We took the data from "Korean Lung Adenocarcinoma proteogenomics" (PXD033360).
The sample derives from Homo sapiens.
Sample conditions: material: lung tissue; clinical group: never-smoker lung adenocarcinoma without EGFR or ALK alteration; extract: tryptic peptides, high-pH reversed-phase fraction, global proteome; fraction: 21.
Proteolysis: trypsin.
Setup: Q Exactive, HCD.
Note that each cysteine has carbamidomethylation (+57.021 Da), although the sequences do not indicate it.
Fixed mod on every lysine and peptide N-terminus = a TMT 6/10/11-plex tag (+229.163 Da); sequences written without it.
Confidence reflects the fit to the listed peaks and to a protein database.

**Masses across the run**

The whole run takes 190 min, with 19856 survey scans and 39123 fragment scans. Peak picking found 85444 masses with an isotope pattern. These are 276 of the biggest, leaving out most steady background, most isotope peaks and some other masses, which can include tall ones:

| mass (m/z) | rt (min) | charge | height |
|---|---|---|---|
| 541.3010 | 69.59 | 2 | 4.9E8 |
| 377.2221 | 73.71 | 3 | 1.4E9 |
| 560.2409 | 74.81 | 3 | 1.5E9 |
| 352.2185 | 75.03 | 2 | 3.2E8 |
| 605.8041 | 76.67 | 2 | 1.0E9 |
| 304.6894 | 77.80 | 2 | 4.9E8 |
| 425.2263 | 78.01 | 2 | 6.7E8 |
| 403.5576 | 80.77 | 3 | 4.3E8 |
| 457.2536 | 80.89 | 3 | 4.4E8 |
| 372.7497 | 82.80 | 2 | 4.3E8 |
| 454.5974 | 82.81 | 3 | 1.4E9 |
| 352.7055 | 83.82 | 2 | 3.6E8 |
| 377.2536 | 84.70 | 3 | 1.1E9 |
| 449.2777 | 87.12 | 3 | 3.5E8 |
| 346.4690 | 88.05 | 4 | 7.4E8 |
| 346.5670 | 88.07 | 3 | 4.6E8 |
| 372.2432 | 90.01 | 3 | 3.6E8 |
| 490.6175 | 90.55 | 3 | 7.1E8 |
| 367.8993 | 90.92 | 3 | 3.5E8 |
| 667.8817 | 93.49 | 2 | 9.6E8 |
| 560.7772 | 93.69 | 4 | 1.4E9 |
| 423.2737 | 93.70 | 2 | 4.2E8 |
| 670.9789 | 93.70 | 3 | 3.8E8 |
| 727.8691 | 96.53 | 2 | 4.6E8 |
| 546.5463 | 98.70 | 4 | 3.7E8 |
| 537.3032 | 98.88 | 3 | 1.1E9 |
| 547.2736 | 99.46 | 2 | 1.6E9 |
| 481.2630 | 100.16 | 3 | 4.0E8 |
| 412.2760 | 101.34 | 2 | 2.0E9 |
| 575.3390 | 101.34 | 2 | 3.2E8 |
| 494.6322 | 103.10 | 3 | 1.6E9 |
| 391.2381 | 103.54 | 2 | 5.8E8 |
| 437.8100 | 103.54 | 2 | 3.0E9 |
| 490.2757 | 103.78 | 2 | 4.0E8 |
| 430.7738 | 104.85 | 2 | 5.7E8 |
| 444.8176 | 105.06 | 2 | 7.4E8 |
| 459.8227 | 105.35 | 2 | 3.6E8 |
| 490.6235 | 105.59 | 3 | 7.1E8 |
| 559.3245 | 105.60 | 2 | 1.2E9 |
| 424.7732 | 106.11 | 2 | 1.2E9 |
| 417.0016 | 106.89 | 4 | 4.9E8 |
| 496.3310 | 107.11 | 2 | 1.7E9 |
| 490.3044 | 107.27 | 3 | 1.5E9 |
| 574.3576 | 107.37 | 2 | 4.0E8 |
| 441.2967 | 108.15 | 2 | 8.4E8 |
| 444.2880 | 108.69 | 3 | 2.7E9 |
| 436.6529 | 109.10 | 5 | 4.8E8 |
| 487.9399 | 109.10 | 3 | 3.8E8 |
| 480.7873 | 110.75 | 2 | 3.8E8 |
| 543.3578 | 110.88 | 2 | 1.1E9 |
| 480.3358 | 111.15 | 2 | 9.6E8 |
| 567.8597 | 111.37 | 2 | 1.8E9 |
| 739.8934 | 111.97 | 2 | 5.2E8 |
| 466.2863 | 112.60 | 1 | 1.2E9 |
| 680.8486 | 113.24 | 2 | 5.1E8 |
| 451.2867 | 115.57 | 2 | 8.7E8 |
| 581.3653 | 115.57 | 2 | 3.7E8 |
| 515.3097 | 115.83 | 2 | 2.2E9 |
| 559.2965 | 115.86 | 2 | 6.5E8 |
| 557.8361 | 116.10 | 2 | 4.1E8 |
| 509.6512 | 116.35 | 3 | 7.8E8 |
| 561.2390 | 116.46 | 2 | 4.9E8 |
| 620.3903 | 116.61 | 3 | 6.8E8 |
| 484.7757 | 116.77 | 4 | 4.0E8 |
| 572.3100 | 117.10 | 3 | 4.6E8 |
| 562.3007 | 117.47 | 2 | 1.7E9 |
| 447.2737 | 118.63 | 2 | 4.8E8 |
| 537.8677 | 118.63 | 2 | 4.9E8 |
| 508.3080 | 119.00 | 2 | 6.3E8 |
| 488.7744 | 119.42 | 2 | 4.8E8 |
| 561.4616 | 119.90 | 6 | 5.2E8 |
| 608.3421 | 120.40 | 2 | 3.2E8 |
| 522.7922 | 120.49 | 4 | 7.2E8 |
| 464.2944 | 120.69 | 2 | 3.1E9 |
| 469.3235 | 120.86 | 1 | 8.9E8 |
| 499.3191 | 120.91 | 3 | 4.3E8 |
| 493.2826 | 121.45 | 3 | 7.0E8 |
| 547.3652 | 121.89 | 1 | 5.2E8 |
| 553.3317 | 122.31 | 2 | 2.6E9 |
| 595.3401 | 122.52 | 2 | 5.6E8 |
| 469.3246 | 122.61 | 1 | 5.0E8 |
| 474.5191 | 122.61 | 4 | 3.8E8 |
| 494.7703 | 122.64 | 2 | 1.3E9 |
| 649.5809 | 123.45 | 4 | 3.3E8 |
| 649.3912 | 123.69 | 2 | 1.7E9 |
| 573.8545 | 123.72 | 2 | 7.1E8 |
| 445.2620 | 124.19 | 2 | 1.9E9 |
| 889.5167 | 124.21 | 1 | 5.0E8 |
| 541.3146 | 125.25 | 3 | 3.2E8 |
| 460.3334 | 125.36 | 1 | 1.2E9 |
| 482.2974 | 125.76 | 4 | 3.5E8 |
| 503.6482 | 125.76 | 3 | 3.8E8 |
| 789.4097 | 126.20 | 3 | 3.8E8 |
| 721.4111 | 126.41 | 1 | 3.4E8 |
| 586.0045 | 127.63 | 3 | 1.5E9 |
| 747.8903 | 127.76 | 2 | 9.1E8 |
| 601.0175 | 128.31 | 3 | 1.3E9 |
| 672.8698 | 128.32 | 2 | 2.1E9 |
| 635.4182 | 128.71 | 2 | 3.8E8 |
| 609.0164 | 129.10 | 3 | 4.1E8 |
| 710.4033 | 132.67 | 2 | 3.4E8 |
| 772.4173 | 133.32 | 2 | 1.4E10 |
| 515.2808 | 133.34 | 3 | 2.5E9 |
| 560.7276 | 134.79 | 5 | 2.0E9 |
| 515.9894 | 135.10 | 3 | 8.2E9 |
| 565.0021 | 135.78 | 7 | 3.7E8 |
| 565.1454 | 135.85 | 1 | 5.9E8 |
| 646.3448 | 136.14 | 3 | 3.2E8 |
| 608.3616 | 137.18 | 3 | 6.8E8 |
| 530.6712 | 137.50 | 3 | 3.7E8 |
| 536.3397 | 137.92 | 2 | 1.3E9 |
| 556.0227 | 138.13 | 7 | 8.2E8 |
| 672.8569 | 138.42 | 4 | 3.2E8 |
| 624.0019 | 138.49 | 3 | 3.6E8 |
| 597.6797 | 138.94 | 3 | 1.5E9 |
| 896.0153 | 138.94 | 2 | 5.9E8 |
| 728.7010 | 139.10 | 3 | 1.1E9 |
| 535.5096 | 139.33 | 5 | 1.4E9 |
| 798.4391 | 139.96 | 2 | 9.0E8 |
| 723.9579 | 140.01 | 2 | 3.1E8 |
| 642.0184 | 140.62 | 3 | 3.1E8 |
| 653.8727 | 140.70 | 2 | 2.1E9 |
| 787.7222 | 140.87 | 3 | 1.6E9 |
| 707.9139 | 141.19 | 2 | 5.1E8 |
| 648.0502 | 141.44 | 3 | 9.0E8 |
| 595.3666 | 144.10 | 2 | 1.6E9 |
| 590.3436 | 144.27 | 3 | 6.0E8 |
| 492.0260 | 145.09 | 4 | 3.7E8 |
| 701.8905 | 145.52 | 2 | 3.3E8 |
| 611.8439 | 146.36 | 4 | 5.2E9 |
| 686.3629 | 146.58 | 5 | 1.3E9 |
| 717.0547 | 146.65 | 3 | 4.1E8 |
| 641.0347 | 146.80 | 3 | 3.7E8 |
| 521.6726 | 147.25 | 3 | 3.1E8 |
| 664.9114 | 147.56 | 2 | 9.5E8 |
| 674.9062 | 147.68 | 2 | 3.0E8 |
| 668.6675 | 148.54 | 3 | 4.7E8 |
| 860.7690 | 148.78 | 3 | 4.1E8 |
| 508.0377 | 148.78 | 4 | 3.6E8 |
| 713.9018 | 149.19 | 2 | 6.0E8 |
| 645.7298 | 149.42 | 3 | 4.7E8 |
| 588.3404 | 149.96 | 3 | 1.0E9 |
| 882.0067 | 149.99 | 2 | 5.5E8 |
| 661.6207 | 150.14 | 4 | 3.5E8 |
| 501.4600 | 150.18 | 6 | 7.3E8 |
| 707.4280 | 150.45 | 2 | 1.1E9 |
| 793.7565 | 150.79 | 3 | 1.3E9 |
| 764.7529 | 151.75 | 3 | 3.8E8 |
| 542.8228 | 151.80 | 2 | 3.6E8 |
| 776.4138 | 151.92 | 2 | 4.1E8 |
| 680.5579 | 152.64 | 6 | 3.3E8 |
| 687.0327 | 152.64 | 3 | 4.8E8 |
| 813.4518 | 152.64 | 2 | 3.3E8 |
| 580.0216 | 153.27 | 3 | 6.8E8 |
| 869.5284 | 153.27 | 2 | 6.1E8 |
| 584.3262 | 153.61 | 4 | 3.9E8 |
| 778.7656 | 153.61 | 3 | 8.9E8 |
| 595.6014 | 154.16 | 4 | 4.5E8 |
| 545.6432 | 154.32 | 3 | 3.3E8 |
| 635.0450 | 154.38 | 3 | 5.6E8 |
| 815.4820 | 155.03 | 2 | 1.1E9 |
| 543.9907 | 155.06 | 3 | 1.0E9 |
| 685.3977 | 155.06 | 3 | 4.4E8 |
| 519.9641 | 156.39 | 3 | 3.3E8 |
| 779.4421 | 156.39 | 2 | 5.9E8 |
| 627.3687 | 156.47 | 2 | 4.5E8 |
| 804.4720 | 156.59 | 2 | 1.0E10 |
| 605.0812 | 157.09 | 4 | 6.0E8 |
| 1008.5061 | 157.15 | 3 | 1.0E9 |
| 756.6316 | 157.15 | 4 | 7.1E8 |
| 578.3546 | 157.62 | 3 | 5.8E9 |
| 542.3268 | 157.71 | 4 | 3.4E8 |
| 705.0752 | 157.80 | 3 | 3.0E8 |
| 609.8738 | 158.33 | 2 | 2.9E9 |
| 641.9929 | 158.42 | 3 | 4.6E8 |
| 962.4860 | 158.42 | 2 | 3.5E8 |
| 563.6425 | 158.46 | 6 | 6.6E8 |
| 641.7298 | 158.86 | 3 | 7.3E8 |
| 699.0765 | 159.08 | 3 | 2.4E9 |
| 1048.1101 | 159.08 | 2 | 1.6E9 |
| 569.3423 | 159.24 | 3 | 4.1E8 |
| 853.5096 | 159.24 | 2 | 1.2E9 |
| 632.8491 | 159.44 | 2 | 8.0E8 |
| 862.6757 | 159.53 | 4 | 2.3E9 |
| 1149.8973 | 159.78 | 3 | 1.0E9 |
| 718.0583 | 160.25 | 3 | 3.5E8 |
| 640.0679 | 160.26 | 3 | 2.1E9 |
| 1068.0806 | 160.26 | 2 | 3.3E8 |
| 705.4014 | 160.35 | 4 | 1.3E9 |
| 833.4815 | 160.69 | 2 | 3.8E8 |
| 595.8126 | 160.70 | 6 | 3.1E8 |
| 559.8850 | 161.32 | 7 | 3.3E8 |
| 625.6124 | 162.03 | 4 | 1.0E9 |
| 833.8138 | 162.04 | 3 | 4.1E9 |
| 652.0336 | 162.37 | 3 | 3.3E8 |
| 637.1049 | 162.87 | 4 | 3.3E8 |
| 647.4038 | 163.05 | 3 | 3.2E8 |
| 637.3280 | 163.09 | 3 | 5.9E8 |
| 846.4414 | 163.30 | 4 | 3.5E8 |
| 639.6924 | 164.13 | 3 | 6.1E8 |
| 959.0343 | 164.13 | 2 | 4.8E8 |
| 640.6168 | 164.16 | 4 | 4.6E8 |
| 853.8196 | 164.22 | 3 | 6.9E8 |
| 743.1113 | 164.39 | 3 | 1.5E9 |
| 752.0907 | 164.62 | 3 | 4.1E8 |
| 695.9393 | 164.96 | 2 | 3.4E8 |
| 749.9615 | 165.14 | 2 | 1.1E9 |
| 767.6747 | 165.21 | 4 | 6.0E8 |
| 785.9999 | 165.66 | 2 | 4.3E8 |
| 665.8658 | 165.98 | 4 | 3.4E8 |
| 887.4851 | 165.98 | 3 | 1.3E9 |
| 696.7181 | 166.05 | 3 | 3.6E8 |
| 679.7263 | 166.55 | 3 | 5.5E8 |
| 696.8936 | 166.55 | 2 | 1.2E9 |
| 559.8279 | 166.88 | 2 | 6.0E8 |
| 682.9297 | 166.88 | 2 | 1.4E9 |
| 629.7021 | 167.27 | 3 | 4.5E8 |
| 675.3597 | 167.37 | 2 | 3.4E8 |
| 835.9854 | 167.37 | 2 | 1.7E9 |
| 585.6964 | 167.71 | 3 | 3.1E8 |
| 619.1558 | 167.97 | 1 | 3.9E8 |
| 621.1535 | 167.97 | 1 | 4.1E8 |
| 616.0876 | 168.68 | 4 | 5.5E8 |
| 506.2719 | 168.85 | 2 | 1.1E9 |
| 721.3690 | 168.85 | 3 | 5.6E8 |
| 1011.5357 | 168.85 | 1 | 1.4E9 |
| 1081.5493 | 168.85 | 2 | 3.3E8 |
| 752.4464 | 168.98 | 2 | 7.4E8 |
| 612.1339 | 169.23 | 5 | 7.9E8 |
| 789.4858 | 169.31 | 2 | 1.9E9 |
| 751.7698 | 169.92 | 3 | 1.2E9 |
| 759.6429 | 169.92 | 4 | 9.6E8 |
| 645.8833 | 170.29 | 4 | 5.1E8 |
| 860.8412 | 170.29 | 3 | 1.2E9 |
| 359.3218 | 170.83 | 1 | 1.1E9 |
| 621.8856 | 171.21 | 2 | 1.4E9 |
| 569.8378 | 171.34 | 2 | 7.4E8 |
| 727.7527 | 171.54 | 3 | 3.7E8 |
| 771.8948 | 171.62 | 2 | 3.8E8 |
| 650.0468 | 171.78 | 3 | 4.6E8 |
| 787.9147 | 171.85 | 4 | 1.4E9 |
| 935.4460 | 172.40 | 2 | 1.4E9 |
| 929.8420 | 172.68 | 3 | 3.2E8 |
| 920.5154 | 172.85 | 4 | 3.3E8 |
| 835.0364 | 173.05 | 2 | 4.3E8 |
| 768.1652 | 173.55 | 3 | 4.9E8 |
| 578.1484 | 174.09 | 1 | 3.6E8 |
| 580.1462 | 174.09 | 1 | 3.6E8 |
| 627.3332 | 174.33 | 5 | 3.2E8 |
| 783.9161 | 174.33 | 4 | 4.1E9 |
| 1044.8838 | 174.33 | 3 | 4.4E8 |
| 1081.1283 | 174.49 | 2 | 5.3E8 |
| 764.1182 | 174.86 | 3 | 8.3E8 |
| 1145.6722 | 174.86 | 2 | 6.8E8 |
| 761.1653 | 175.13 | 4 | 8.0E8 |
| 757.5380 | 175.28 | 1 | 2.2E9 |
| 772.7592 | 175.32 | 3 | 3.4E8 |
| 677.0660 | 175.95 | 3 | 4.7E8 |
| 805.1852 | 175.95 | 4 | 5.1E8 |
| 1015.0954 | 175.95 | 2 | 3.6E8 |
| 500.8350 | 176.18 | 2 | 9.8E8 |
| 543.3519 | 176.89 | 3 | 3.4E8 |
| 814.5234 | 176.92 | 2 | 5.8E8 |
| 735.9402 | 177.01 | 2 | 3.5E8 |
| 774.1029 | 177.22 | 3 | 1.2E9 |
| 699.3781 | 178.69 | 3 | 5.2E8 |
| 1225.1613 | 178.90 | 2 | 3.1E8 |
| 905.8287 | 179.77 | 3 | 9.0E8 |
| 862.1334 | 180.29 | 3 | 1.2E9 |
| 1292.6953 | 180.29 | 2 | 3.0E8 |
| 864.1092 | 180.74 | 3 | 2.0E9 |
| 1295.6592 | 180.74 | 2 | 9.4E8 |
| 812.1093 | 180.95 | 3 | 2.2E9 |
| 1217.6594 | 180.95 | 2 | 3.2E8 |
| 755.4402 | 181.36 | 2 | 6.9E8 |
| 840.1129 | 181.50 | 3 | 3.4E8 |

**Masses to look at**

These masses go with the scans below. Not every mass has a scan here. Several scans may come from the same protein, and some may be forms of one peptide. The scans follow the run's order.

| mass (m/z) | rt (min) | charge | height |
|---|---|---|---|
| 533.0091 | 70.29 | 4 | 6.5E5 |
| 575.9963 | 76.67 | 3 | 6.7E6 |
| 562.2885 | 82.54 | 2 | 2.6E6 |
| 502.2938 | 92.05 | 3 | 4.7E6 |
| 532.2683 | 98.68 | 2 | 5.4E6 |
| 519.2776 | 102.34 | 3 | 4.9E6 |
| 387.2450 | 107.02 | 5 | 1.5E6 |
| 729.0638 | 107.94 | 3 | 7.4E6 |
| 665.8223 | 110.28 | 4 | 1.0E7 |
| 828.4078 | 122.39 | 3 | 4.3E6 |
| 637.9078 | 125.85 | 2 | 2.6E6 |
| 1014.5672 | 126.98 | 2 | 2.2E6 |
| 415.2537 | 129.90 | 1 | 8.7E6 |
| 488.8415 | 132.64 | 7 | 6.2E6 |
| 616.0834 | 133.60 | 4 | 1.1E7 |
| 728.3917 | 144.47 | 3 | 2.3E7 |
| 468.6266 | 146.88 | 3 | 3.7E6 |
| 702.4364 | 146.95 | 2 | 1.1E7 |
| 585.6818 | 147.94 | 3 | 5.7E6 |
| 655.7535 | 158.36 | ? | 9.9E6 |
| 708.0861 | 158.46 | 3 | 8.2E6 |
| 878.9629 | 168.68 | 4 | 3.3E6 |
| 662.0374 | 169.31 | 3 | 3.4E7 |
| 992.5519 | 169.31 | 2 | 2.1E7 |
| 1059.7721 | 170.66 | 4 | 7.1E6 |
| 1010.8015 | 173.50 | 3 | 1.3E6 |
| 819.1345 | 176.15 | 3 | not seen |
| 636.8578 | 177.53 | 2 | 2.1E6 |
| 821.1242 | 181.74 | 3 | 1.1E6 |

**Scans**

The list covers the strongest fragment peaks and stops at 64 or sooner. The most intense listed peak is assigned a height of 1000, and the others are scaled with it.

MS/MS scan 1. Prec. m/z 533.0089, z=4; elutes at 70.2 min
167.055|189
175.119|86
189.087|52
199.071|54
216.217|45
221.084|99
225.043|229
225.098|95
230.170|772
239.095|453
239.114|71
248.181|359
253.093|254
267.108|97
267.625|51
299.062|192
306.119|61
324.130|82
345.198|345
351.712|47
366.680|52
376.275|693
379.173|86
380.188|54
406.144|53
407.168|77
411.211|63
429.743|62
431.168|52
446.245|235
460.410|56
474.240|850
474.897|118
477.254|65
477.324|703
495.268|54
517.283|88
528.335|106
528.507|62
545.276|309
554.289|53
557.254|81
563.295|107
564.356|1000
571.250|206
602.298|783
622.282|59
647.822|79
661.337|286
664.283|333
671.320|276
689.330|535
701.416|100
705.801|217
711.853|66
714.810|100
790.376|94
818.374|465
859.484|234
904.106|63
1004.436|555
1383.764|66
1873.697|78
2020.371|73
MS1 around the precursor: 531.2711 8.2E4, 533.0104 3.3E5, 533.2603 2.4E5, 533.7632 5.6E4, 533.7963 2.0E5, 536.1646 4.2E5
What each peak is: 564.356 y_3; 474.240 b_2; 602.298 b_4; 230.170 whole tag; 477.324 y_2; 376.275 y_1; 1004.436 b_8; 689.330 b_5; 818.374 b_6; 345.198 b_1; 664.283 b_11++; 545.276 b_3; 661.337 a_5; 671.320 b_5-H2O; 253.093 int DH; 446.245 a_2; 859.484 y_6; 705.801 b_12-H2O++; 571.250 b_9++; 563.295 y_8++; 701.416 y_4; 714.810 b_12++; 267.108 int HE; 225.098 int HS; 790.376 a_6; 517.283 a_3; 324.130 int ADH; 239.114 int TH; 528.507 prec-H2O++++; 554.289 y_8-H2O++; 189.087 int ST
Proposed peptide: DEAGSEADHEGTHSTK (0.99)
From: Fibrinogen alpha chain (FGA, P02671)

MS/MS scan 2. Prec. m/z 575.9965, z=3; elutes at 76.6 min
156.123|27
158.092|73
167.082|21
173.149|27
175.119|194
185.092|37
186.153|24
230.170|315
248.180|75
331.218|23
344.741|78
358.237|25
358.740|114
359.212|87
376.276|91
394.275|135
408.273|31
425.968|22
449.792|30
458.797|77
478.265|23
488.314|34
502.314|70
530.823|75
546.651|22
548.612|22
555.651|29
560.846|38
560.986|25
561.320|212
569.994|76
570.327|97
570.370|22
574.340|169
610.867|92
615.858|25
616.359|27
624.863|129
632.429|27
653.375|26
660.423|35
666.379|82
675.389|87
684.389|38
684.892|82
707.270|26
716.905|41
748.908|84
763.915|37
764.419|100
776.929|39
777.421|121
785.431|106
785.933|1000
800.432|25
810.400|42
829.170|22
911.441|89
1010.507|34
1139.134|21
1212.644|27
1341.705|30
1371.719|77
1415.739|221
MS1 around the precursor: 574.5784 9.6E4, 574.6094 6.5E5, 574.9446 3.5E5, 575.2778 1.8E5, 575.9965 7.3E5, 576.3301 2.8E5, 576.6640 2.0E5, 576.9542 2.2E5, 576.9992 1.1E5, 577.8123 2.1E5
What each peak is: 230.170 whole tag; 175.119 y_1; 574.340 b_7++; 624.863 b_8++; 358.740 b_2++; 570.327 prec-NH3+++; 911.441 y_9; 359.212 b_1; 675.389 b_9++; 666.379 b_9-H2O++; 458.797 b_4++; 569.994 prec-H2O+++; 530.823 b_6++; 158.092 y_1-NH3; 502.314 b_5++; 810.400 y_8; 716.905 b_10-H2O++; 684.389 y_11++; 1010.507 y_10; 408.273 b_3++; 449.792 b_4-H2O++; 616.359 b_8-NH3++; 615.858 b_8-H2O++; 331.218 a_1; 478.265 y_4
Proposed peptide: EKVTSGSTTTTR (0.99)
From: Fibrinogen alpha chain (FGA, P02671)

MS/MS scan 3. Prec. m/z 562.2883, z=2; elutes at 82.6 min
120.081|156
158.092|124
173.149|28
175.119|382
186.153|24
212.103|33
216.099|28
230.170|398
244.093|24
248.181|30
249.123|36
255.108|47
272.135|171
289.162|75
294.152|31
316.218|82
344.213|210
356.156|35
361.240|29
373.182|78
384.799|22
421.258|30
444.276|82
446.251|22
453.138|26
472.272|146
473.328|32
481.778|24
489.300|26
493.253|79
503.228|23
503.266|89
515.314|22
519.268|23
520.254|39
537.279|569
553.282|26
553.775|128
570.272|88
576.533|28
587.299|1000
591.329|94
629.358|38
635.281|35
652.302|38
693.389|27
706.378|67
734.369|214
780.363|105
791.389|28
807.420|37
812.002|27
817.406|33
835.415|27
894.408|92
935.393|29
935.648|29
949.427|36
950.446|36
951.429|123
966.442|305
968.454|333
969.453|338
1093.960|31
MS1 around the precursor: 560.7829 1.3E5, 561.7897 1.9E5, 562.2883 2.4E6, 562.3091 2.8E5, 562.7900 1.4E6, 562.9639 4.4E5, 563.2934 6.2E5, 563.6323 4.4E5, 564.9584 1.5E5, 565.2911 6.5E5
What each peak is: 587.299 b_3; 537.279 y_4; 230.170 whole tag; 175.119 y_1; 734.369 b_4; 344.213 b_1; 272.135 y_2-NH3; 120.081 immonium F; 472.272 b_2; 553.775 prec-NH3++; 158.092 y_1-NH3; 780.363 y_6; 570.272 b_3-NH3; 444.276 a_2; 316.218 a_1; 373.182 y_3-NH3; 289.162 y_2; 520.254 y_4-NH3; 652.302 y_5; 807.420 a_5; 249.123 int FT; 635.281 y_5-NH3; 817.406 b_5-H2O; 216.099 int TN; 835.415 b_5; 553.282 prec-H2O++; 244.093 int QD; 519.268 y_4-H2O
Proposed peptide: NQDFTNR (0.99)
From: Fibrinogen alpha chain (FGA, P02671)

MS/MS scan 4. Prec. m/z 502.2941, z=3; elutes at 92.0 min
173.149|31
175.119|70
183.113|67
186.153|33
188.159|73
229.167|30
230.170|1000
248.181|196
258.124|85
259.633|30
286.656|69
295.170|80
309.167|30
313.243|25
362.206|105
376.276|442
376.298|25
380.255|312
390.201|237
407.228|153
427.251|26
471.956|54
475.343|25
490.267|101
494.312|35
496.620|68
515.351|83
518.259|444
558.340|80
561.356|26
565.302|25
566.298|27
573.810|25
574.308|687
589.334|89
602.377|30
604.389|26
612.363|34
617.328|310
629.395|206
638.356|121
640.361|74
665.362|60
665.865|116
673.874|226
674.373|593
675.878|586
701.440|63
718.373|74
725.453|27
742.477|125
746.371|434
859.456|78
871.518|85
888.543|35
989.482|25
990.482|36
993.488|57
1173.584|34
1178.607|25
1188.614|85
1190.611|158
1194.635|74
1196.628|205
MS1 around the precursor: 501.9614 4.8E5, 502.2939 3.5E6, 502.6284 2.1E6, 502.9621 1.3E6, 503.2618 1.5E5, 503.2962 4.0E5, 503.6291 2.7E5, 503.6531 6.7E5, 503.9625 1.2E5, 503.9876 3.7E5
What each peak is: 230.170 whole tag; 518.259 b_2; 376.276 y_1; 746.371 b_4; 380.255 y_4++; 617.328 b_3; 390.201 b_1; 629.395 y_3-NH3; 742.477 y_4-NH3; 362.206 a_1; 490.267 a_2; 589.334 a_3; 871.518 y_5-NH3; 515.351 y_2-NH3; 558.340 y_7++; 859.456 b_5; 718.373 a_4; 496.620 prec-NH3+++; 888.543 y_5; 494.312 y_6++; 565.302 b_7++
Proposed peptide: CQVELNRK (0.99)
From: Large ribosomal subunit protein bL20m (MRPL20, Q9BYC9)

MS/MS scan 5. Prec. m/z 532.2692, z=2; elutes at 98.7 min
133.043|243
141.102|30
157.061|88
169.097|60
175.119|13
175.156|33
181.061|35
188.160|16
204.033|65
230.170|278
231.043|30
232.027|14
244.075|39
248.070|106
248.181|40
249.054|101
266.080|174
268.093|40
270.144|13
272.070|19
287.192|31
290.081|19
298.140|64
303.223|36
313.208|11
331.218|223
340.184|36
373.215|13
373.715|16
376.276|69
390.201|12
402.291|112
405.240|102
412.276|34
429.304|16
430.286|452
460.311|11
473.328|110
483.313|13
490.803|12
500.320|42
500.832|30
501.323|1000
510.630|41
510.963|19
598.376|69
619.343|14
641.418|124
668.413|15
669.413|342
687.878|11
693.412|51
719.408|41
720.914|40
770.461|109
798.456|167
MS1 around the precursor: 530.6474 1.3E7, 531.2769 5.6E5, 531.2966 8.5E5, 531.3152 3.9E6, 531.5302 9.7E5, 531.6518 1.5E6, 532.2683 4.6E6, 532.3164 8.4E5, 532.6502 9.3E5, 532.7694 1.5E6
What each peak is: 501.323 b_3; 430.286 b_2; 669.413 b_5; 230.170 whole tag; 133.043 immonium C(cam); 331.218 b_1; 266.080 y_2; 798.456 b_6; 641.418 a_5; 402.291 a_2; 473.328 a_3; 770.461 a_6; 248.070 y_2-H2O; 598.376 b_4; 298.140 int PAE; 169.097 int AP; 303.223 a_1; 412.276 b_2-H2O; 141.102 int AP-CO; 272.070 int EC-H2O; 290.081 int EC; 483.313 b_3-H2O
Proposed peptide: TVAPAECS (0.98)
From: Immunoglobulin lambda constant 6 (IGLC6, P0CF74) (or a close relative)

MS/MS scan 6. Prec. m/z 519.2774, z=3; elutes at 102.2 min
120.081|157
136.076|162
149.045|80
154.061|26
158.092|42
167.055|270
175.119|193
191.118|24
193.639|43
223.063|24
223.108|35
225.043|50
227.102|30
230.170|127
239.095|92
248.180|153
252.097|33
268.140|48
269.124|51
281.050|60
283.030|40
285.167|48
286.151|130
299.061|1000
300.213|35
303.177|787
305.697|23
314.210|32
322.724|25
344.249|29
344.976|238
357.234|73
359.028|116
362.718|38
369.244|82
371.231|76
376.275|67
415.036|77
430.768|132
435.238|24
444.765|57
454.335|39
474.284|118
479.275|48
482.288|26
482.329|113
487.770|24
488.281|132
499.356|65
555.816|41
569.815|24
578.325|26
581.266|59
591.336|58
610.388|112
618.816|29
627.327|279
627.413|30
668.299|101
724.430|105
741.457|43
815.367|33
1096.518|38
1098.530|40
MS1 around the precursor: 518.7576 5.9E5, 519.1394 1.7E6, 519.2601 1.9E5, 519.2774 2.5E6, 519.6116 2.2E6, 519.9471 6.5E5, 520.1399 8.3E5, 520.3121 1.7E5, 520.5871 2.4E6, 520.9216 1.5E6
What each peak is: 303.177 y_2; 627.327 b_8++; 175.119 y_1; 136.076 immonium Y; 120.081 immonium F; 488.281 b_6++; 286.151 y_2-NH3; 230.170 whole tag; 482.329 b_2-NH3; 610.388 b_3-NH3; 724.430 b_4-NH3; 668.299 y_5; 371.231 b_4++; 499.356 b_2; 581.266 y_4; 444.765 b_5++; 285.167 y_2-H2O; 479.275 b_6-H2O++; 741.457 b_4; 193.639 b_1++; 158.092 y_1-NH3; 362.718 b_4-NH3++; 815.367 y_6; 314.210 b_3++; 627.413 b_3; 618.816 b_8-NH3++; 569.815 b_7++; 305.697 b_3-NH3++
Proposed peptide: RLQNFSYDQR (0.99)
From: RNA-binding protein 12 (RBM12, Q9NTZ6)

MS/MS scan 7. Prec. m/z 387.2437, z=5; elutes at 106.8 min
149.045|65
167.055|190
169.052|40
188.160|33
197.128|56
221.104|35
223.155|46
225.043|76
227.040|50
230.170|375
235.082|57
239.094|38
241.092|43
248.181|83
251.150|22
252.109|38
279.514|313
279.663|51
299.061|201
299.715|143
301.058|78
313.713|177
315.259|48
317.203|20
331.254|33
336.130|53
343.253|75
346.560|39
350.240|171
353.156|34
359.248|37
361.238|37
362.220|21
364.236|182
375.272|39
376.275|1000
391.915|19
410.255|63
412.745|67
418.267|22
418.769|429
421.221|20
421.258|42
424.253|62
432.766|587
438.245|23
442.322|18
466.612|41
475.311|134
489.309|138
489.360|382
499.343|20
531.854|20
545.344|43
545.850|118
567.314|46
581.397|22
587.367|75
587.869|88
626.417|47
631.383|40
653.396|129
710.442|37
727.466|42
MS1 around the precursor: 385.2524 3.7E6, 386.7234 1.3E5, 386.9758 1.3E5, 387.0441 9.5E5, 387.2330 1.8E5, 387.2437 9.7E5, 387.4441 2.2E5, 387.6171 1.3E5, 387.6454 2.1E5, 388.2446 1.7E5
What each peak is: 376.275 y_1; 432.766 b_5++; 489.360 y_2; 230.170 whole tag; 364.236 b_4++; 313.713 y_3++; 299.715 b_3++; 489.309 b_6++; 653.396 b_9++; 545.850 b_7++; 587.869 b_8-H2O++ 13C; 343.253 b_1; 587.367 b_8-H2O++; 412.745 y_5-NH3++; 424.253 b_5-NH3++; 315.259 a_1; 626.417 y_3; 223.155 int HL-CO; 727.466 b_4; 421.258 y_5++; 252.109 int NH; 710.442 b_4-NH3; 359.248 y_1-NH3; 353.156 int TNH; 581.397 b_3-NH3; 251.150 int HL; 362.220 y_4-NH3++; 442.322 b_2
Proposed peptide: LVREHLLTNHLK via the M+1 peak (0.99)
From: RNA-binding protein RO60 (RO60, P10155)

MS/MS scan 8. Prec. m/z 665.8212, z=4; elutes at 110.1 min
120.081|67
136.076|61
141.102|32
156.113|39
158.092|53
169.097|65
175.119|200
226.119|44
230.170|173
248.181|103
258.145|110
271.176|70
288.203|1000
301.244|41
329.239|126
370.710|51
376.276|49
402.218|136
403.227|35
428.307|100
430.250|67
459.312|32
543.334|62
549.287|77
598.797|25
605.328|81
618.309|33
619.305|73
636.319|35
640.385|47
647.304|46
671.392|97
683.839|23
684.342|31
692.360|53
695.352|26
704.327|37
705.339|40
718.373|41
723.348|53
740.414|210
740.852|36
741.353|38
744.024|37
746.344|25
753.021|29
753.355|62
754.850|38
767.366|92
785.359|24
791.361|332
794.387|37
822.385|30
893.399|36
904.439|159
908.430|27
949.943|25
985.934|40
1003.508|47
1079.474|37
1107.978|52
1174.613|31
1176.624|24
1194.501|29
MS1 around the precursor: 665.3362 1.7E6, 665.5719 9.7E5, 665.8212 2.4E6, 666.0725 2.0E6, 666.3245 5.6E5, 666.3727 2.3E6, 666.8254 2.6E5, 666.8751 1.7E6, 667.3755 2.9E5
What each peak is: 288.203 y_2; 791.361 b_19+++; 175.119 y_1; 230.170 whole tag; 402.218 b_2; 549.287 b_3; 619.305 y_5; 271.176 y_2-NH3; 120.081 immonium F; 753.355 y_19+++; 136.076 immonium Y; 723.348 b_5; 158.092 y_1-NH3; 647.304 b_10++; 718.373 y_6; 705.339 b_5-H2O; 741.353 y_12++; 754.850 b_12++; 794.387 b_6; 704.327 b_11++; 893.399 b_14++; 636.319 b_4; 403.227 y_3; 618.309 b_4-H2O; 684.342 y_11++ 13C; 753.021 b_18+++; 908.430 b_7; 695.352 a_5; 683.839 y_11++
Proposed peptide: GDFSSANNRDNTYNRVSEDLR via the M+1 peak (0.99)
From: Fibrinogen alpha chain (FGA, P02671)

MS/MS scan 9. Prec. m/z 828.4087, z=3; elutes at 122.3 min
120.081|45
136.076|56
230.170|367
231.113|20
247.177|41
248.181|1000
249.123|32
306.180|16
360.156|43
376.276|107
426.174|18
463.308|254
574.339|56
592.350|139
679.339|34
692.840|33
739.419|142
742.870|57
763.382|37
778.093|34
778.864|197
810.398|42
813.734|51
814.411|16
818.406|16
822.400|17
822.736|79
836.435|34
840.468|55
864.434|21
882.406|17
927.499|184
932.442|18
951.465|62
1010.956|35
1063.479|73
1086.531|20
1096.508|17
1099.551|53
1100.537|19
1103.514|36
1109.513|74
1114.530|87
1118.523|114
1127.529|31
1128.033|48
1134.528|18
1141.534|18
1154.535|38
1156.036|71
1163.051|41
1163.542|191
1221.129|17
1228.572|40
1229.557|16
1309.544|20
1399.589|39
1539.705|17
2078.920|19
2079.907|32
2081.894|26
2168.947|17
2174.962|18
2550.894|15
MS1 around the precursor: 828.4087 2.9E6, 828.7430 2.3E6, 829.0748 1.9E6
What each peak is: 230.170 whole tag; 463.308 y_2; 778.864 b_12++; 927.499 y_6; 739.419 y_4; 592.350 y_3; 376.276 y_1; 1114.530 b_8; 822.736 prec-NH3+++; 951.465 b_7; 574.339 y_3-H2O; 136.076 immonium Y; 840.468 y_5; 1099.551 y_8; 120.081 immonium F; 810.398 y_12++; 1228.572 b_9; 763.382 b_5; 1010.956 b_16++; 836.435 a_6; 692.840 b_10++; 249.123 int FT; 864.434 b_6; 231.113 int FT-H2O; 1086.531 a_8; 822.400 prec-H2O+++; 1539.705 b_12-NH3; 1096.508 b_8-H2O
Proposed peptide: Q(-17.03)FTSSTSYNRGDSTFESK (0.70)
From: Fibrinogen alpha chain (FGA, P02671), if the peptide is right

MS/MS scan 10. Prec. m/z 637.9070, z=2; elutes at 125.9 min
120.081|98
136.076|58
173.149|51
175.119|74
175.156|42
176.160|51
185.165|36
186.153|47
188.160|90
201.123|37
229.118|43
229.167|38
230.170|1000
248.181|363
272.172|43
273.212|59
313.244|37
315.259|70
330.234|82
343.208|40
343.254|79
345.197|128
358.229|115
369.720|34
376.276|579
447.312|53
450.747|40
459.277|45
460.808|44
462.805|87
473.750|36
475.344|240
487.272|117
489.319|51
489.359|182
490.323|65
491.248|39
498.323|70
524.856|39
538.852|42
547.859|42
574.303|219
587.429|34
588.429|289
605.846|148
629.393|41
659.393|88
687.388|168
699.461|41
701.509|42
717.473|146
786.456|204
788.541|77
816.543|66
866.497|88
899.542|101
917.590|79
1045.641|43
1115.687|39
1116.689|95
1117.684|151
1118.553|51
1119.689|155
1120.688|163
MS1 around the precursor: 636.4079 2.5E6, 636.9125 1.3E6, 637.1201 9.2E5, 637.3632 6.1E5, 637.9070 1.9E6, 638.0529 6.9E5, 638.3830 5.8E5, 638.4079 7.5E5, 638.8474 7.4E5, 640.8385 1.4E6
What each peak is: 230.170 whole tag; 376.276 y_1; 588.429 y_3; 574.303 b_3; 786.456 b_5; 489.359 y_2; 687.388 b_4; 487.272 b_2; 358.229 b_1; 899.542 b_6; 659.393 a_4; 330.234 a_1; 917.590 y_6; 788.541 y_5; 459.277 a_2; 701.509 y_4; 629.393 prec-NH3++
Proposed peptide: QESIVLK (0.98)
From: SWI/SNF-related matrix-associated actin-dependent regulator of chromatin subfamily A containing DEAD/H box 1 (SMARCAD1, Q9H4L7)

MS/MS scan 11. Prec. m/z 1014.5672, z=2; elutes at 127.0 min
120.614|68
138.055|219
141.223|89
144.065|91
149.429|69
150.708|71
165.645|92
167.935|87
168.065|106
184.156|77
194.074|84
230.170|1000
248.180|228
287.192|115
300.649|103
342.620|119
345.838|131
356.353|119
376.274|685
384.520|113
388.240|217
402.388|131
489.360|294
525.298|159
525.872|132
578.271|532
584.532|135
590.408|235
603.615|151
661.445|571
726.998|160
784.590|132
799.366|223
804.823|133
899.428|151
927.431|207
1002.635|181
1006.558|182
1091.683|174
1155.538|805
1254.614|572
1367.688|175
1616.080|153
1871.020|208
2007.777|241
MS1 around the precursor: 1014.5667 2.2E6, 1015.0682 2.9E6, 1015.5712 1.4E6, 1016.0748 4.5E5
What each peak is: 230.170 whole tag; 1155.538 b_8; 376.274 y_1; 1254.614 b_9; 661.445 y_4; 578.271 b_8++; 489.360 y_2; 590.408 y_3; 799.366 b_5; 388.240 b_2; 927.431 b_6; 1002.635 y_7; 1367.688 b_10; 525.298 b_3; 287.192 b_1
Proposed peptide: GTHCNQVEVIATLK (0.99)
From: Platelet basic protein (PPBP, P02775)

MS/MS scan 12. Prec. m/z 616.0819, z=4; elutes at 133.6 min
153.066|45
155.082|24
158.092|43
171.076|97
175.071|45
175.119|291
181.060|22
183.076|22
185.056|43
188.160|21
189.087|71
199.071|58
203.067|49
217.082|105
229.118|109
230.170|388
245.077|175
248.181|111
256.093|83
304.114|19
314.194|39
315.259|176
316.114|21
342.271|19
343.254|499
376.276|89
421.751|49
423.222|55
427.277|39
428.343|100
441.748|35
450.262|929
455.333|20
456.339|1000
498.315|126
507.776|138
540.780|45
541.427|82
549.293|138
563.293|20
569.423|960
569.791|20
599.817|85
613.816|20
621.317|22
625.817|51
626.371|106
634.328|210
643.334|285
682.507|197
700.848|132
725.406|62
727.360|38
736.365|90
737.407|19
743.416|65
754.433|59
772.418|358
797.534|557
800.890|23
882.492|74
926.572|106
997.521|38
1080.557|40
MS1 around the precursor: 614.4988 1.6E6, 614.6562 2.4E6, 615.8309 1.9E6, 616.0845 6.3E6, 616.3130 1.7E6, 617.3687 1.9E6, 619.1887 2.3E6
What each peak is: 456.339 b_2; 569.423 b_3; 450.262 y_8++; 797.534 b_5; 343.254 b_1; 230.170 whole tag; 175.119 y_1; 682.507 b_4; 315.259 a_1; 245.077 int DE; 549.293 y_10-H2O++; 507.776 y_9++; 498.315 y_4-NH3; 229.118 int LD; 626.371 y_5-NH3; 926.572 b_6; 217.082 int TD; 428.343 a_2; 541.427 a_3; 882.492 y_8-NH3; 189.087 int TD-CO; 754.433 y_6-NH3; 199.071 int TD-H2O; 203.067 int DS; 421.751 y_7++; 175.071 int DS-CO; 185.056 int DS-H2O; 158.092 y_1-NH3; 427.277 y_3-NH3; 314.194 y_2-NH3; 997.521 y_9-NH3; 441.748 y_8-NH3++; 316.114 int DEA
Proposed peptide: IIILDEADSM(+15.99)TDGAQQALRR (0.90)
From: Replication factor C subunit 2 (RFC2, P35250)

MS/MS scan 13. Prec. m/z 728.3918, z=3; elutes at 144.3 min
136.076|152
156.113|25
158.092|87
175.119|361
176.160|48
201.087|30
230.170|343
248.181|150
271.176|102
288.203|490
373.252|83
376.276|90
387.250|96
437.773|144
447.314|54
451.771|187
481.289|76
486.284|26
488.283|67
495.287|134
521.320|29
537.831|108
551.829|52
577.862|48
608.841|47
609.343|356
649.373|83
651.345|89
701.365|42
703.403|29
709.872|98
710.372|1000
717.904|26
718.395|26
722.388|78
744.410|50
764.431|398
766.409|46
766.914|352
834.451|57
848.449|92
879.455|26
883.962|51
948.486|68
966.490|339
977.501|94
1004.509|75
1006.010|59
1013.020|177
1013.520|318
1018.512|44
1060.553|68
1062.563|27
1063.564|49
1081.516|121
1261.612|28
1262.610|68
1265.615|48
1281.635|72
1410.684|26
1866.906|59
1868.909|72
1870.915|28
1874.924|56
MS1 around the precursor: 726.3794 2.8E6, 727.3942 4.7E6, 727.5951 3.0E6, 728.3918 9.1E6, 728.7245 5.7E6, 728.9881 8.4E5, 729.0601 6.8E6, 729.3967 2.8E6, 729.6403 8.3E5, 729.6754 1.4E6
What each peak is: 710.372 b_9++; 288.203 y_2; 764.431 y_6; 175.119 y_1; 609.343 b_7++; 766.914 b_10++; 230.170 whole tag; 966.490 y_8; 451.771 b_4++; 136.076 immonium Y; 495.287 b_5++; 1081.516 y_9; 271.176 y_2-NH3; 387.250 b_3++; 848.449 b_11++; 651.345 y_5; 158.092 y_1-NH3; 722.388 prec-H2O+++; 1281.635 y_11; 948.486 b_13++; 488.283 y_4; 551.829 b_6++; 883.962 b_12++; 701.365 b_9-H2O++; 201.087 int AE; 1410.684 y_12; 486.284 b_5-H2O++; 879.455 y_7
Proposed peptide: GKEESLDSDLYAELR (0.99)
From: Platelet basic protein (PPBP, P02775)

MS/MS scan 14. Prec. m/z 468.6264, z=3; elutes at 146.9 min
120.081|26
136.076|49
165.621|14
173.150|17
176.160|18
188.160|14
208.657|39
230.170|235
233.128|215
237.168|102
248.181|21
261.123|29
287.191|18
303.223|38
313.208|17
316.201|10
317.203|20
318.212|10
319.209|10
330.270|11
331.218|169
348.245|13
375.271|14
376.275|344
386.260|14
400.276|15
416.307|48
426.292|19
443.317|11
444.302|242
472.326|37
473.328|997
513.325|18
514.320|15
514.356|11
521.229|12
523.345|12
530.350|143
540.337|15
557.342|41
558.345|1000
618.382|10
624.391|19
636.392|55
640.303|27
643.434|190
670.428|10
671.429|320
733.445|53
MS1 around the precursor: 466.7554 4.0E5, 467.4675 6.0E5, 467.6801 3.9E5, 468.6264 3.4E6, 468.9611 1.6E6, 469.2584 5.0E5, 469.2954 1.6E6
What each peak is: 558.345 b_3; 473.328 y_2; 376.275 y_1; 671.429 b_4; 444.302 b_2; 230.170 whole tag; 233.128 int PY-CO; 643.434 a_4; 331.218 b_1; 530.350 a_3; 237.168 y_2++; 636.392 y_3; 733.445 y_4; 136.076 immonium Y; 416.307 a_2; 303.223 a_1; 261.123 int PY; 426.292 b_2-H2O; 540.337 b_3-H2O; 618.382 y_3-H2O
Proposed peptide: TINIPYPK (0.99)
From: Prolyl endopeptidase FAP (FAP, Q12884)

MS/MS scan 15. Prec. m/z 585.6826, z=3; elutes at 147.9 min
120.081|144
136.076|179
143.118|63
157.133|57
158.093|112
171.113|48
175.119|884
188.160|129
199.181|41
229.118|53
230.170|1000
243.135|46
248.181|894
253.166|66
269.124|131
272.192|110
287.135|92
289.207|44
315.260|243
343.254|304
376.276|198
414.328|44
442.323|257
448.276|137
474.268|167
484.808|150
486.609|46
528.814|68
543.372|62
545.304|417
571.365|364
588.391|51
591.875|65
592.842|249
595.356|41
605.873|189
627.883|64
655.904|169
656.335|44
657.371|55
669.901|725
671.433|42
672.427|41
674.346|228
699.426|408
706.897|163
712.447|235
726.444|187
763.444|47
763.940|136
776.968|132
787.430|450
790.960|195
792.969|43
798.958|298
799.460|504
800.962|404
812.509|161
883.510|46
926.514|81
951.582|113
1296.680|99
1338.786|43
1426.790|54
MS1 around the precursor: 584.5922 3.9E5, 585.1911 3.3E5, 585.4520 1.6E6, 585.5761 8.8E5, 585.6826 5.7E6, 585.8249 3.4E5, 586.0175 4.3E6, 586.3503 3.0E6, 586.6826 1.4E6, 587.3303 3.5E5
What each peak is: 230.170 whole tag; 175.119 y_1; 669.901 b_10++; 787.430 y_7; 545.304 y_5; 699.426 b_4; 571.365 b_3; 343.254 b_1; 442.323 b_2; 592.842 y_10++; 315.260 a_1; 674.346 y_6; 790.960 b_12++; 605.873 b_8++; 726.444 b_11++; 474.268 y_4; 706.897 y_12++; 812.509 b_5; 484.808 b_6++; 951.582 b_6-NH3; 158.093 y_1-NH3; 1296.680 y_11-NH3; 287.135 y_2-NH3; 926.514 y_8-NH3; 528.814 y_9++; 143.118 int GI-CO; 543.372 a_3; 229.118 int VE; 171.113 int GI; 243.135 int IE; 414.328 a_2; 656.335 y_6-H2O; 1338.786 b_10; 671.433 a_4
Proposed peptide: LVEQLRIEAGIER (0.99)
From: Guanine nucleotide-binding protein G(I)/G(S)/G(O) subunit gamma-7 (GNG7, O60262)

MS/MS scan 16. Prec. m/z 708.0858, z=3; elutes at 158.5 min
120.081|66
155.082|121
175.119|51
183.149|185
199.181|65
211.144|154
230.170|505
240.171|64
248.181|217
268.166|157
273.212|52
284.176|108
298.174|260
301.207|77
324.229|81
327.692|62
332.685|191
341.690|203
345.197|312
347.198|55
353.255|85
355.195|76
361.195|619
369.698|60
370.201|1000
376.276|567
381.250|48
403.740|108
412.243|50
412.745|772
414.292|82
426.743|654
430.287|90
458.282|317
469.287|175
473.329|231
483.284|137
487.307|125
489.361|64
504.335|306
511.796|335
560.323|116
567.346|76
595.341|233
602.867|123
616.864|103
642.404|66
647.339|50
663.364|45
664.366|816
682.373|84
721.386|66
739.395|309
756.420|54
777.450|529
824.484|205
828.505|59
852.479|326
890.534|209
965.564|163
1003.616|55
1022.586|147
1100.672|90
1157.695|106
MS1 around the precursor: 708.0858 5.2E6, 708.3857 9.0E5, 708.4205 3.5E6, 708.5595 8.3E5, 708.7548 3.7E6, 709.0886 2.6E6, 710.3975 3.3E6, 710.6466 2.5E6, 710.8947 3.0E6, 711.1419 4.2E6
What each peak is: 370.201 b_5++; 664.366 y_3; 426.743 b_6++; 361.195 b_5-H2O++; 376.276 y_1; 777.450 y_4; 230.170 whole tag; 511.796 b_8++; 852.479 b_6; 458.282 b_2; 345.197 b_1; 739.395 b_5; 504.335 y_2; 298.174 b_3++; 595.341 b_3; 890.534 y_5; 824.484 y_13-NH3++; 341.690 b_4++; 332.685 y_3++; 183.149 int PL-CO; 965.564 b_7; 268.166 int IGP; 211.144 int PL; 1022.586 b_8; 483.284 b_7++; 487.307 y_2-NH3; 155.082 int GP; 560.323 b_9++; 1157.695 y_8; 616.864 b_10++; 430.287 a_2; 1100.672 y_7; 682.373 b_4; 324.229 int PLL; 567.346 a_3; 721.386 b_5-H2O; 1003.616 y_6; 647.339 y_3-NH3; 381.250 int LIGP
Proposed peptide: DIHSGLIGPLLICQK (0.99)
From: Coagulation factor V (F5, P12259)

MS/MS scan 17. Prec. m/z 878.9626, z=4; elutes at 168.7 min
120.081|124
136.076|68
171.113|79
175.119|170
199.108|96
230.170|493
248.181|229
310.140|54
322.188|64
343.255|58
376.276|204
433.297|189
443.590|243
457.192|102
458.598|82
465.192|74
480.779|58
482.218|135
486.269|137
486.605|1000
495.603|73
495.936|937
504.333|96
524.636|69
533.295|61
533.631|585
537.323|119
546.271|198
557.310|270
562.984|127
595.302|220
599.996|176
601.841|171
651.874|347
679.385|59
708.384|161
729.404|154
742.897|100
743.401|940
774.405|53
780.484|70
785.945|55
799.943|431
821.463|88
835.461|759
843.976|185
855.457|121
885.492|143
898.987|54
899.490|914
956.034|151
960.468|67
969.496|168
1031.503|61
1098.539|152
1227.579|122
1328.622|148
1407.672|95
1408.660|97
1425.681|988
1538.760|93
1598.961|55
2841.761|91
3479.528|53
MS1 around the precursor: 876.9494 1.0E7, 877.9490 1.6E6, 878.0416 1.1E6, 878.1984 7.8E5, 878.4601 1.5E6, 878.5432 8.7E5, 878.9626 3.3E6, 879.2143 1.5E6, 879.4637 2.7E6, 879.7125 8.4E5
What each peak is: 1425.681 y_11; 230.170 whole tag; 595.302 y_4; 546.271 b_3; 601.841 b_7++; 175.119 y_1; 969.496 y_7; 708.384 y_5; 1098.539 y_8; 1328.622 y_10; 482.218 y_3; 120.081 immonium F; 1227.579 y_9; 855.457 y_6; 537.323 b_6++; 457.192 int PTEE; 1408.660 y_11-NH3; 1407.672 y_11-H2O; 1538.760 y_12; 465.192 y_3-NH3; 322.188 y_2; 480.779 b_5++
Proposed peptide: NSDGKIEM(+15.99)AELAQILPTEENFLLCFR (0.99)
From: Calretinin (CALB2, P22676)

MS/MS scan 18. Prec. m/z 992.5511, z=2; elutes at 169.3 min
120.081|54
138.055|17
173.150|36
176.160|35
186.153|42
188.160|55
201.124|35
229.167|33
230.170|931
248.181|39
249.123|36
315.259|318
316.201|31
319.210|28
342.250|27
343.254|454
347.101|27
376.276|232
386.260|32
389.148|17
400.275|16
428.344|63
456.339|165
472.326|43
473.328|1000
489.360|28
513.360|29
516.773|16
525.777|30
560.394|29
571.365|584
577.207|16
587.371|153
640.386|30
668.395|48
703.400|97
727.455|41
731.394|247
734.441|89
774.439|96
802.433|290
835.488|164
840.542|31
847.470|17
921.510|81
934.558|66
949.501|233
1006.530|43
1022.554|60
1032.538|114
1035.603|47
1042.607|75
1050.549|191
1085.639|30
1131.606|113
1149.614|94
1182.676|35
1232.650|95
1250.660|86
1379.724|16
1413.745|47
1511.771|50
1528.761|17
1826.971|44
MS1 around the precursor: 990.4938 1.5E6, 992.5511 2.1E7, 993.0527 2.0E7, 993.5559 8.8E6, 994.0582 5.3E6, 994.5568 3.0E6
What each peak is: 473.328 y_2; 230.170 whole tag; 571.365 b_3; 343.254 b_1; 315.259 a_1; 802.433 b_5; 731.394 b_4; 949.501 b_6; 376.276 y_1; 1050.549 b_7; 456.339 b_2; 835.488 y_5; 587.371 y_3; 1032.538 b_7-H2O; 1131.606 b_8-H2O; 703.400 a_4; 774.439 a_5; 1232.650 b_9-H2O; 1149.614 b_8; 734.441 y_4; 1250.660 b_9; 921.510 a_6; 934.558 y_6; 428.344 a_2; 1022.554 a_7; 120.081 immonium F; 1511.771 b_11; 1035.603 y_7; 1413.745 y_10; 249.123 int FT; 201.124 int TV; 1182.676 y_8; 347.101 int DCA; 1528.761 y_11; 389.148 int IDC; 1379.724 b_10-H2O
Proposed peptide: IIDCAFTVTFNPK (0.99)
From: Methionine aminopeptidase 2 (METAP2, P50579)

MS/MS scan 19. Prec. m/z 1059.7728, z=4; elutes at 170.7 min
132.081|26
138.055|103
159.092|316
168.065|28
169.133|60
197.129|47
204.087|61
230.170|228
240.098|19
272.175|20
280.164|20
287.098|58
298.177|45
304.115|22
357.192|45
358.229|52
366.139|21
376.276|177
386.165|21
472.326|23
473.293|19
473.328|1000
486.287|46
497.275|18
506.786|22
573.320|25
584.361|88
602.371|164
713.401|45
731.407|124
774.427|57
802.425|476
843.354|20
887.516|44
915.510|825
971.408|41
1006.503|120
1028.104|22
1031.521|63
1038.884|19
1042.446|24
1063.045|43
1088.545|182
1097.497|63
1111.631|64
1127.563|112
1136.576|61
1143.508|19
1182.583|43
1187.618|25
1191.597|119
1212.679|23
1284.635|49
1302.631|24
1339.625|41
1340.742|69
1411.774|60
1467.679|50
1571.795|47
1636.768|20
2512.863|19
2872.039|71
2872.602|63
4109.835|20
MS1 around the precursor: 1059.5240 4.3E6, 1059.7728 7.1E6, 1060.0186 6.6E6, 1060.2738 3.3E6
What each peak is: 473.328 y_2; 915.510 b_7; 802.425 b_6; 159.092 immonium W; 230.170 whole tag; 1088.545 y_8; 376.276 y_1; 602.371 y_3; 731.407 y_4; 584.361 y_3-H2O; 1340.742 b_11; 1111.631 b_9; 1031.521 y_7; 1411.774 b_12; 169.133 int PV-CO; 287.098 int GND; 774.427 a_6; 358.229 b_1; 1284.635 y_10-H2O; 1571.795 b_13; 197.129 int PV; 486.287 b_2; 298.177 int PVT; 713.401 y_4-H2O; 887.516 a_7; 573.320 b_3; 1187.618 y_9; 1302.631 y_10; 1212.679 b_10; 304.115 int STD; 386.165 int DVGN; 280.164 int PVT-H2O; 497.275 int PVTQA
Proposed peptide: QQSTGAIPVTQACLM(+15.99)EDIEQWLSTDVGNDAEEPK via the M+1 peak (0.90); alternatively QQSTGAIPVTQACLMEDIEQW(+15.99)LSTDVGNDAEEPK via the M+1 peak (0.05)
The site of the modification is ambiguous.
From: Target of Myb1 membrane trafficking protein (TOM1, O60784)

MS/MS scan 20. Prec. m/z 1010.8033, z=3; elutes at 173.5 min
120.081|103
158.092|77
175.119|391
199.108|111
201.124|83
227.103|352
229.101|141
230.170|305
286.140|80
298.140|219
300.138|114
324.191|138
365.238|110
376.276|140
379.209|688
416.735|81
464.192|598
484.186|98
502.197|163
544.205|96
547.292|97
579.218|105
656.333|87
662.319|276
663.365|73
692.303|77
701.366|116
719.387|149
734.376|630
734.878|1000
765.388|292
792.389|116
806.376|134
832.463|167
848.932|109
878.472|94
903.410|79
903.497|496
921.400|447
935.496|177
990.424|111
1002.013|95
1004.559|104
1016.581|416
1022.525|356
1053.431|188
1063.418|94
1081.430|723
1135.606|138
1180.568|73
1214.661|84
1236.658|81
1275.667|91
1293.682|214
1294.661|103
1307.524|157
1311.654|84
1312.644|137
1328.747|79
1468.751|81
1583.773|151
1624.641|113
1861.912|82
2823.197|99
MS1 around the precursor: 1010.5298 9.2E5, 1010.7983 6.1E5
What each peak is: 1081.430 b_8; 379.209 y_3; 921.400 b_7; 175.119 y_1; 1022.525 y_10; 230.170 whole tag; 765.388 y_7; 662.319 b_4; 298.140 int PEA; 1293.682 y_13; 1053.431 a_8; 935.496 y_9; 1307.524 b_10; 1135.606 y_11; 806.376 b_6; 1624.641 b_13; 120.081 immonium F; 547.292 b_3; 544.205 int PEAMD; 878.472 y_8; 1063.418 b_8-H2O; 1275.667 y_13-H2O; 1236.658 y_12; 286.140 int DLG; 158.092 y_1-NH3
Proposed peptide: TSEDGSDCPEAMDLGTLSGIGTLDGFR (0.99)
From: Fibrinogen alpha chain (FGA, P02671)

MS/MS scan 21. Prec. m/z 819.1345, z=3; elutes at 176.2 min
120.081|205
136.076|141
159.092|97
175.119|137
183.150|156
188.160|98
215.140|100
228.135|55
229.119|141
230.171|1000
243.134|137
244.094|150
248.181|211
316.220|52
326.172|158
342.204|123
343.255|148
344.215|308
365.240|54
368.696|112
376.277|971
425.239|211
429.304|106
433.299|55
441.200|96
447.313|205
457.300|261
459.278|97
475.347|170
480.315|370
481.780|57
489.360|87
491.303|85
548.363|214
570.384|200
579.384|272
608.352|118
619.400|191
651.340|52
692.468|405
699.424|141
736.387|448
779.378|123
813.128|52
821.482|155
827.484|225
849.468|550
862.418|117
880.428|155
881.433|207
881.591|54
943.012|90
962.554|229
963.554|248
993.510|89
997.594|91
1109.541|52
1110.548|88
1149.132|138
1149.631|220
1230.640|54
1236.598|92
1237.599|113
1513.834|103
What each peak is: 230.171 whole tag; 376.277 y_1; 344.215 b_1; 457.300 b_2; 827.484 b_5; 570.384 b_3; 699.424 b_4; 136.076 immonium Y; 429.304 a_2; 1513.834 y_10; 997.594 b_7; 491.303 y_2; 1230.640 y_7; 316.220 a_1
Proposed peptide: NLIEQIGLLYQEYRDK via the M+2 peak (0.99)
From: Ephexin-1 (NGEF, Q8N5V2)

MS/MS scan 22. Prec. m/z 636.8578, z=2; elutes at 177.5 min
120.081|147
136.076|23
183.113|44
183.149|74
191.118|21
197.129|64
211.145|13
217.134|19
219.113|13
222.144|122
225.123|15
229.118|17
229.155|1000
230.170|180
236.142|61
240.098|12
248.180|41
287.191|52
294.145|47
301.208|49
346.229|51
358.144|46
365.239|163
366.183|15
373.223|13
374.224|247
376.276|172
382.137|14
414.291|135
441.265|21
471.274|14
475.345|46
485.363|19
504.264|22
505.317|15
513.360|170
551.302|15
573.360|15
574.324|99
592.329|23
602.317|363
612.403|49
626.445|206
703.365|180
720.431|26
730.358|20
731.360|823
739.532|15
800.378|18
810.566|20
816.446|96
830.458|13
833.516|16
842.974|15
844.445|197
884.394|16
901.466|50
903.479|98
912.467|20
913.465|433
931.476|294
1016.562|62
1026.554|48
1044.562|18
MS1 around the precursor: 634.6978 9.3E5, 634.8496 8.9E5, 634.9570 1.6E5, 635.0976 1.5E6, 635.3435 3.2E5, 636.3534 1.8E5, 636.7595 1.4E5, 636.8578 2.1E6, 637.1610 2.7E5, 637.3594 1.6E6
What each peak is: 229.155 y_2; 731.360 b_5; 913.465 b_7-H2O; 602.317 b_4; 931.476 b_7; 374.224 b_2; 844.445 b_6; 703.365 a_5; 230.170 whole tag; 574.324 a_4; 903.479 a_7; 816.446 a_6; 1016.562 a_8; 287.191 b_1; 346.229 a_2; 1026.554 b_8-H2O; 358.144 int PME; 1044.562 b_8; 471.274 b_3; 211.145 y_2-H2O
Proposed peptide: GSPMEISLPI (0.99)
From: Leukotriene A-4 hydrolase (LTA4H, P09960)

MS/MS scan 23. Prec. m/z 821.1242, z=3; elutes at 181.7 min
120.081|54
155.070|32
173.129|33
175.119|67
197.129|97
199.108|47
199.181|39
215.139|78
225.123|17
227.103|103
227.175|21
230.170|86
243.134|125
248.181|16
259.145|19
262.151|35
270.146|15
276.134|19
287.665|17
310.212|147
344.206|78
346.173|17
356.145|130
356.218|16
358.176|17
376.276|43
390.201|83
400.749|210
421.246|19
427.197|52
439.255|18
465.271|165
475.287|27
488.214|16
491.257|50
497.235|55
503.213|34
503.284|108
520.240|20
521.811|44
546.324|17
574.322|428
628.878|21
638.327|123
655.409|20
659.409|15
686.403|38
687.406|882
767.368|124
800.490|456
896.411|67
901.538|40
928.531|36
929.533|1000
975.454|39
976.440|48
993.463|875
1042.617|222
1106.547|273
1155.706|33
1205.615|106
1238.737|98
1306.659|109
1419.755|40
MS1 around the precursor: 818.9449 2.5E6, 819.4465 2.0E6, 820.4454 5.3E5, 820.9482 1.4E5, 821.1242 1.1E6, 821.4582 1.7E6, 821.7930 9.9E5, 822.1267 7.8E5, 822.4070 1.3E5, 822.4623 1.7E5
What each peak is: 929.533 b_6; 687.406 b_4; 993.463 y_8; 800.490 b_5; 574.322 b_3; 1106.547 y_9; 1042.617 b_7; 310.212 int VLP; 356.145 int PEE; 243.134 int LE; 767.368 y_6; 638.327 y_5; 1306.659 y_11; 503.284 b_2; 1205.615 y_10; 227.103 int PE; 1238.737 b_9-H2O; 197.129 int LT-H2O; 230.170 whole tag; 390.201 b_1; 215.139 int LT; 175.119 y_1; 896.411 y_7; 497.235 y_8++; 120.081 immonium F; 491.257 y_4; 976.440 y_8-NH3; 199.108 int PE-CO; 1419.755 y_12; 901.538 a_6; 199.181 int LL-CO; 975.454 y_8-H2O; 262.151 y_2; 503.213 int PEEF; 1155.706 b_8; 475.287 a_2; 227.175 int LL; 276.134 int FQ; 439.255 int VLPE; 346.173 y_3-NH3; 546.324 a_3; 225.123 int LE-H2O; 356.218 int LLE; 659.409 a_4
Proposed peptide: CLALLELLTVLPEEFQTSR (0.99)
From: Importin-13 (IPO13, O94829)

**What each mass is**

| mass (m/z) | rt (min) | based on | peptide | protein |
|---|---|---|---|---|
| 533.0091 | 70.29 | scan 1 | DEAGSEADHEGTHSTK | FGA |
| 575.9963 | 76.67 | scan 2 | EKVTSGSTTTTR | FGA |
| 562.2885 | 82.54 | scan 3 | NQDFTNR | FGA |
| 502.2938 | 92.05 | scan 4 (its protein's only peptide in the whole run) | CQVELNRK | MRPL20 (rests on one peptide) |
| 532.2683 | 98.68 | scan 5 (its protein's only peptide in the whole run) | TVAPAECS | IGLC6 (or a close relative) (rests on one peptide) |
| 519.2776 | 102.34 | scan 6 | RLQNFSYDQR | RBM12 |
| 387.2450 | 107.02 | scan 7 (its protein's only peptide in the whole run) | LVREHLLTNHLK via the M+1 peak | RO60 (rests on one peptide) |
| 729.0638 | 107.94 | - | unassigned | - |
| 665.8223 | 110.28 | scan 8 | GDFSSANNRDNTYNRVSEDLR via the M+1 peak | FGA |
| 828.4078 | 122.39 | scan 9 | Q(-17.03)FTSSTSYNRGDSTFESK (uncertain) | FGA, if the peptide is right |
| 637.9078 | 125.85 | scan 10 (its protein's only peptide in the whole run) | QESIVLK | SMARCAD1 (rests on one peptide) |
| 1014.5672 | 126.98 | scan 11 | GTHCNQVEVIATLK | PPBP |
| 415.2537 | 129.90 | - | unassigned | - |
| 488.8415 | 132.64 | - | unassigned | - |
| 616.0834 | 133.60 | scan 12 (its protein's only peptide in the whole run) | IIILDEADSM(+15.99)TDGAQQALRR | RFC2 (rests on one peptide) |
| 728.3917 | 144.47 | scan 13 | GKEESLDSDLYAELR | PPBP |
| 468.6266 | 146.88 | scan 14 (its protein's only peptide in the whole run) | TINIPYPK | FAP (rests on one peptide) |
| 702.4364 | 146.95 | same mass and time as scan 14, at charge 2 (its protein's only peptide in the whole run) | TINIPYPK | FAP (rests on one peptide) |
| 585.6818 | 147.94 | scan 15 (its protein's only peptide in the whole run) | LVEQLRIEAGIER | GNG7 (rests on one peptide) |
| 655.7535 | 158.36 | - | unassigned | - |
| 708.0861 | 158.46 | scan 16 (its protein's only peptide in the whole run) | DIHSGLIGPLLICQK | F5 (rests on one peptide) |
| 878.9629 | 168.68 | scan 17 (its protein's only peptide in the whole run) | NSDGKIEM(+15.99)AELAQILPTEENFLLCFR | CALB2 (rests on one peptide) |
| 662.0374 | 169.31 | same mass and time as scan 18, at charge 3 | IIDCAFTVTFNPK | METAP2 |
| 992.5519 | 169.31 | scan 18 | IIDCAFTVTFNPK | METAP2 |
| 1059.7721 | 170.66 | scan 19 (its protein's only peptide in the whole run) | QQSTGAIPVTQACLM(+15.99)EDIEQWLSTDVGNDAEEPK via the M+1 peak (site uncertain) | TOM1 (rests on one peptide) |
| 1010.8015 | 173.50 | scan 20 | TSEDGSDCPEAMDLGTLSGIGTLDGFR | FGA |
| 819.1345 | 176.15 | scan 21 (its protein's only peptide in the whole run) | NLIEQIGLLYQEYRDK via the M+2 peak | NGEF (rests on one peptide) |
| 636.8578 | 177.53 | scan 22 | GSPMEISLPI | LTA4H |
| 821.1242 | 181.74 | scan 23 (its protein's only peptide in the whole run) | CLALLELLTVLPEEFQTSR | IPO13 (rests on one peptide) |

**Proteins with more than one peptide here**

- Scans 1, 2, 3, 8 and 20: 5 peptides of Fibrinogen alpha chain (FGA, P02671). These scans cover residues 78-84, 115-135, 447-458, 484-510 and 605-620 of its 866 residues. Scan 9 may belong here too.
- Scans 11 and 13: 2 peptides of Platelet basic protein (PPBP, P02775). These scans cover residues 48-62 and 86-99 of its 128 residues.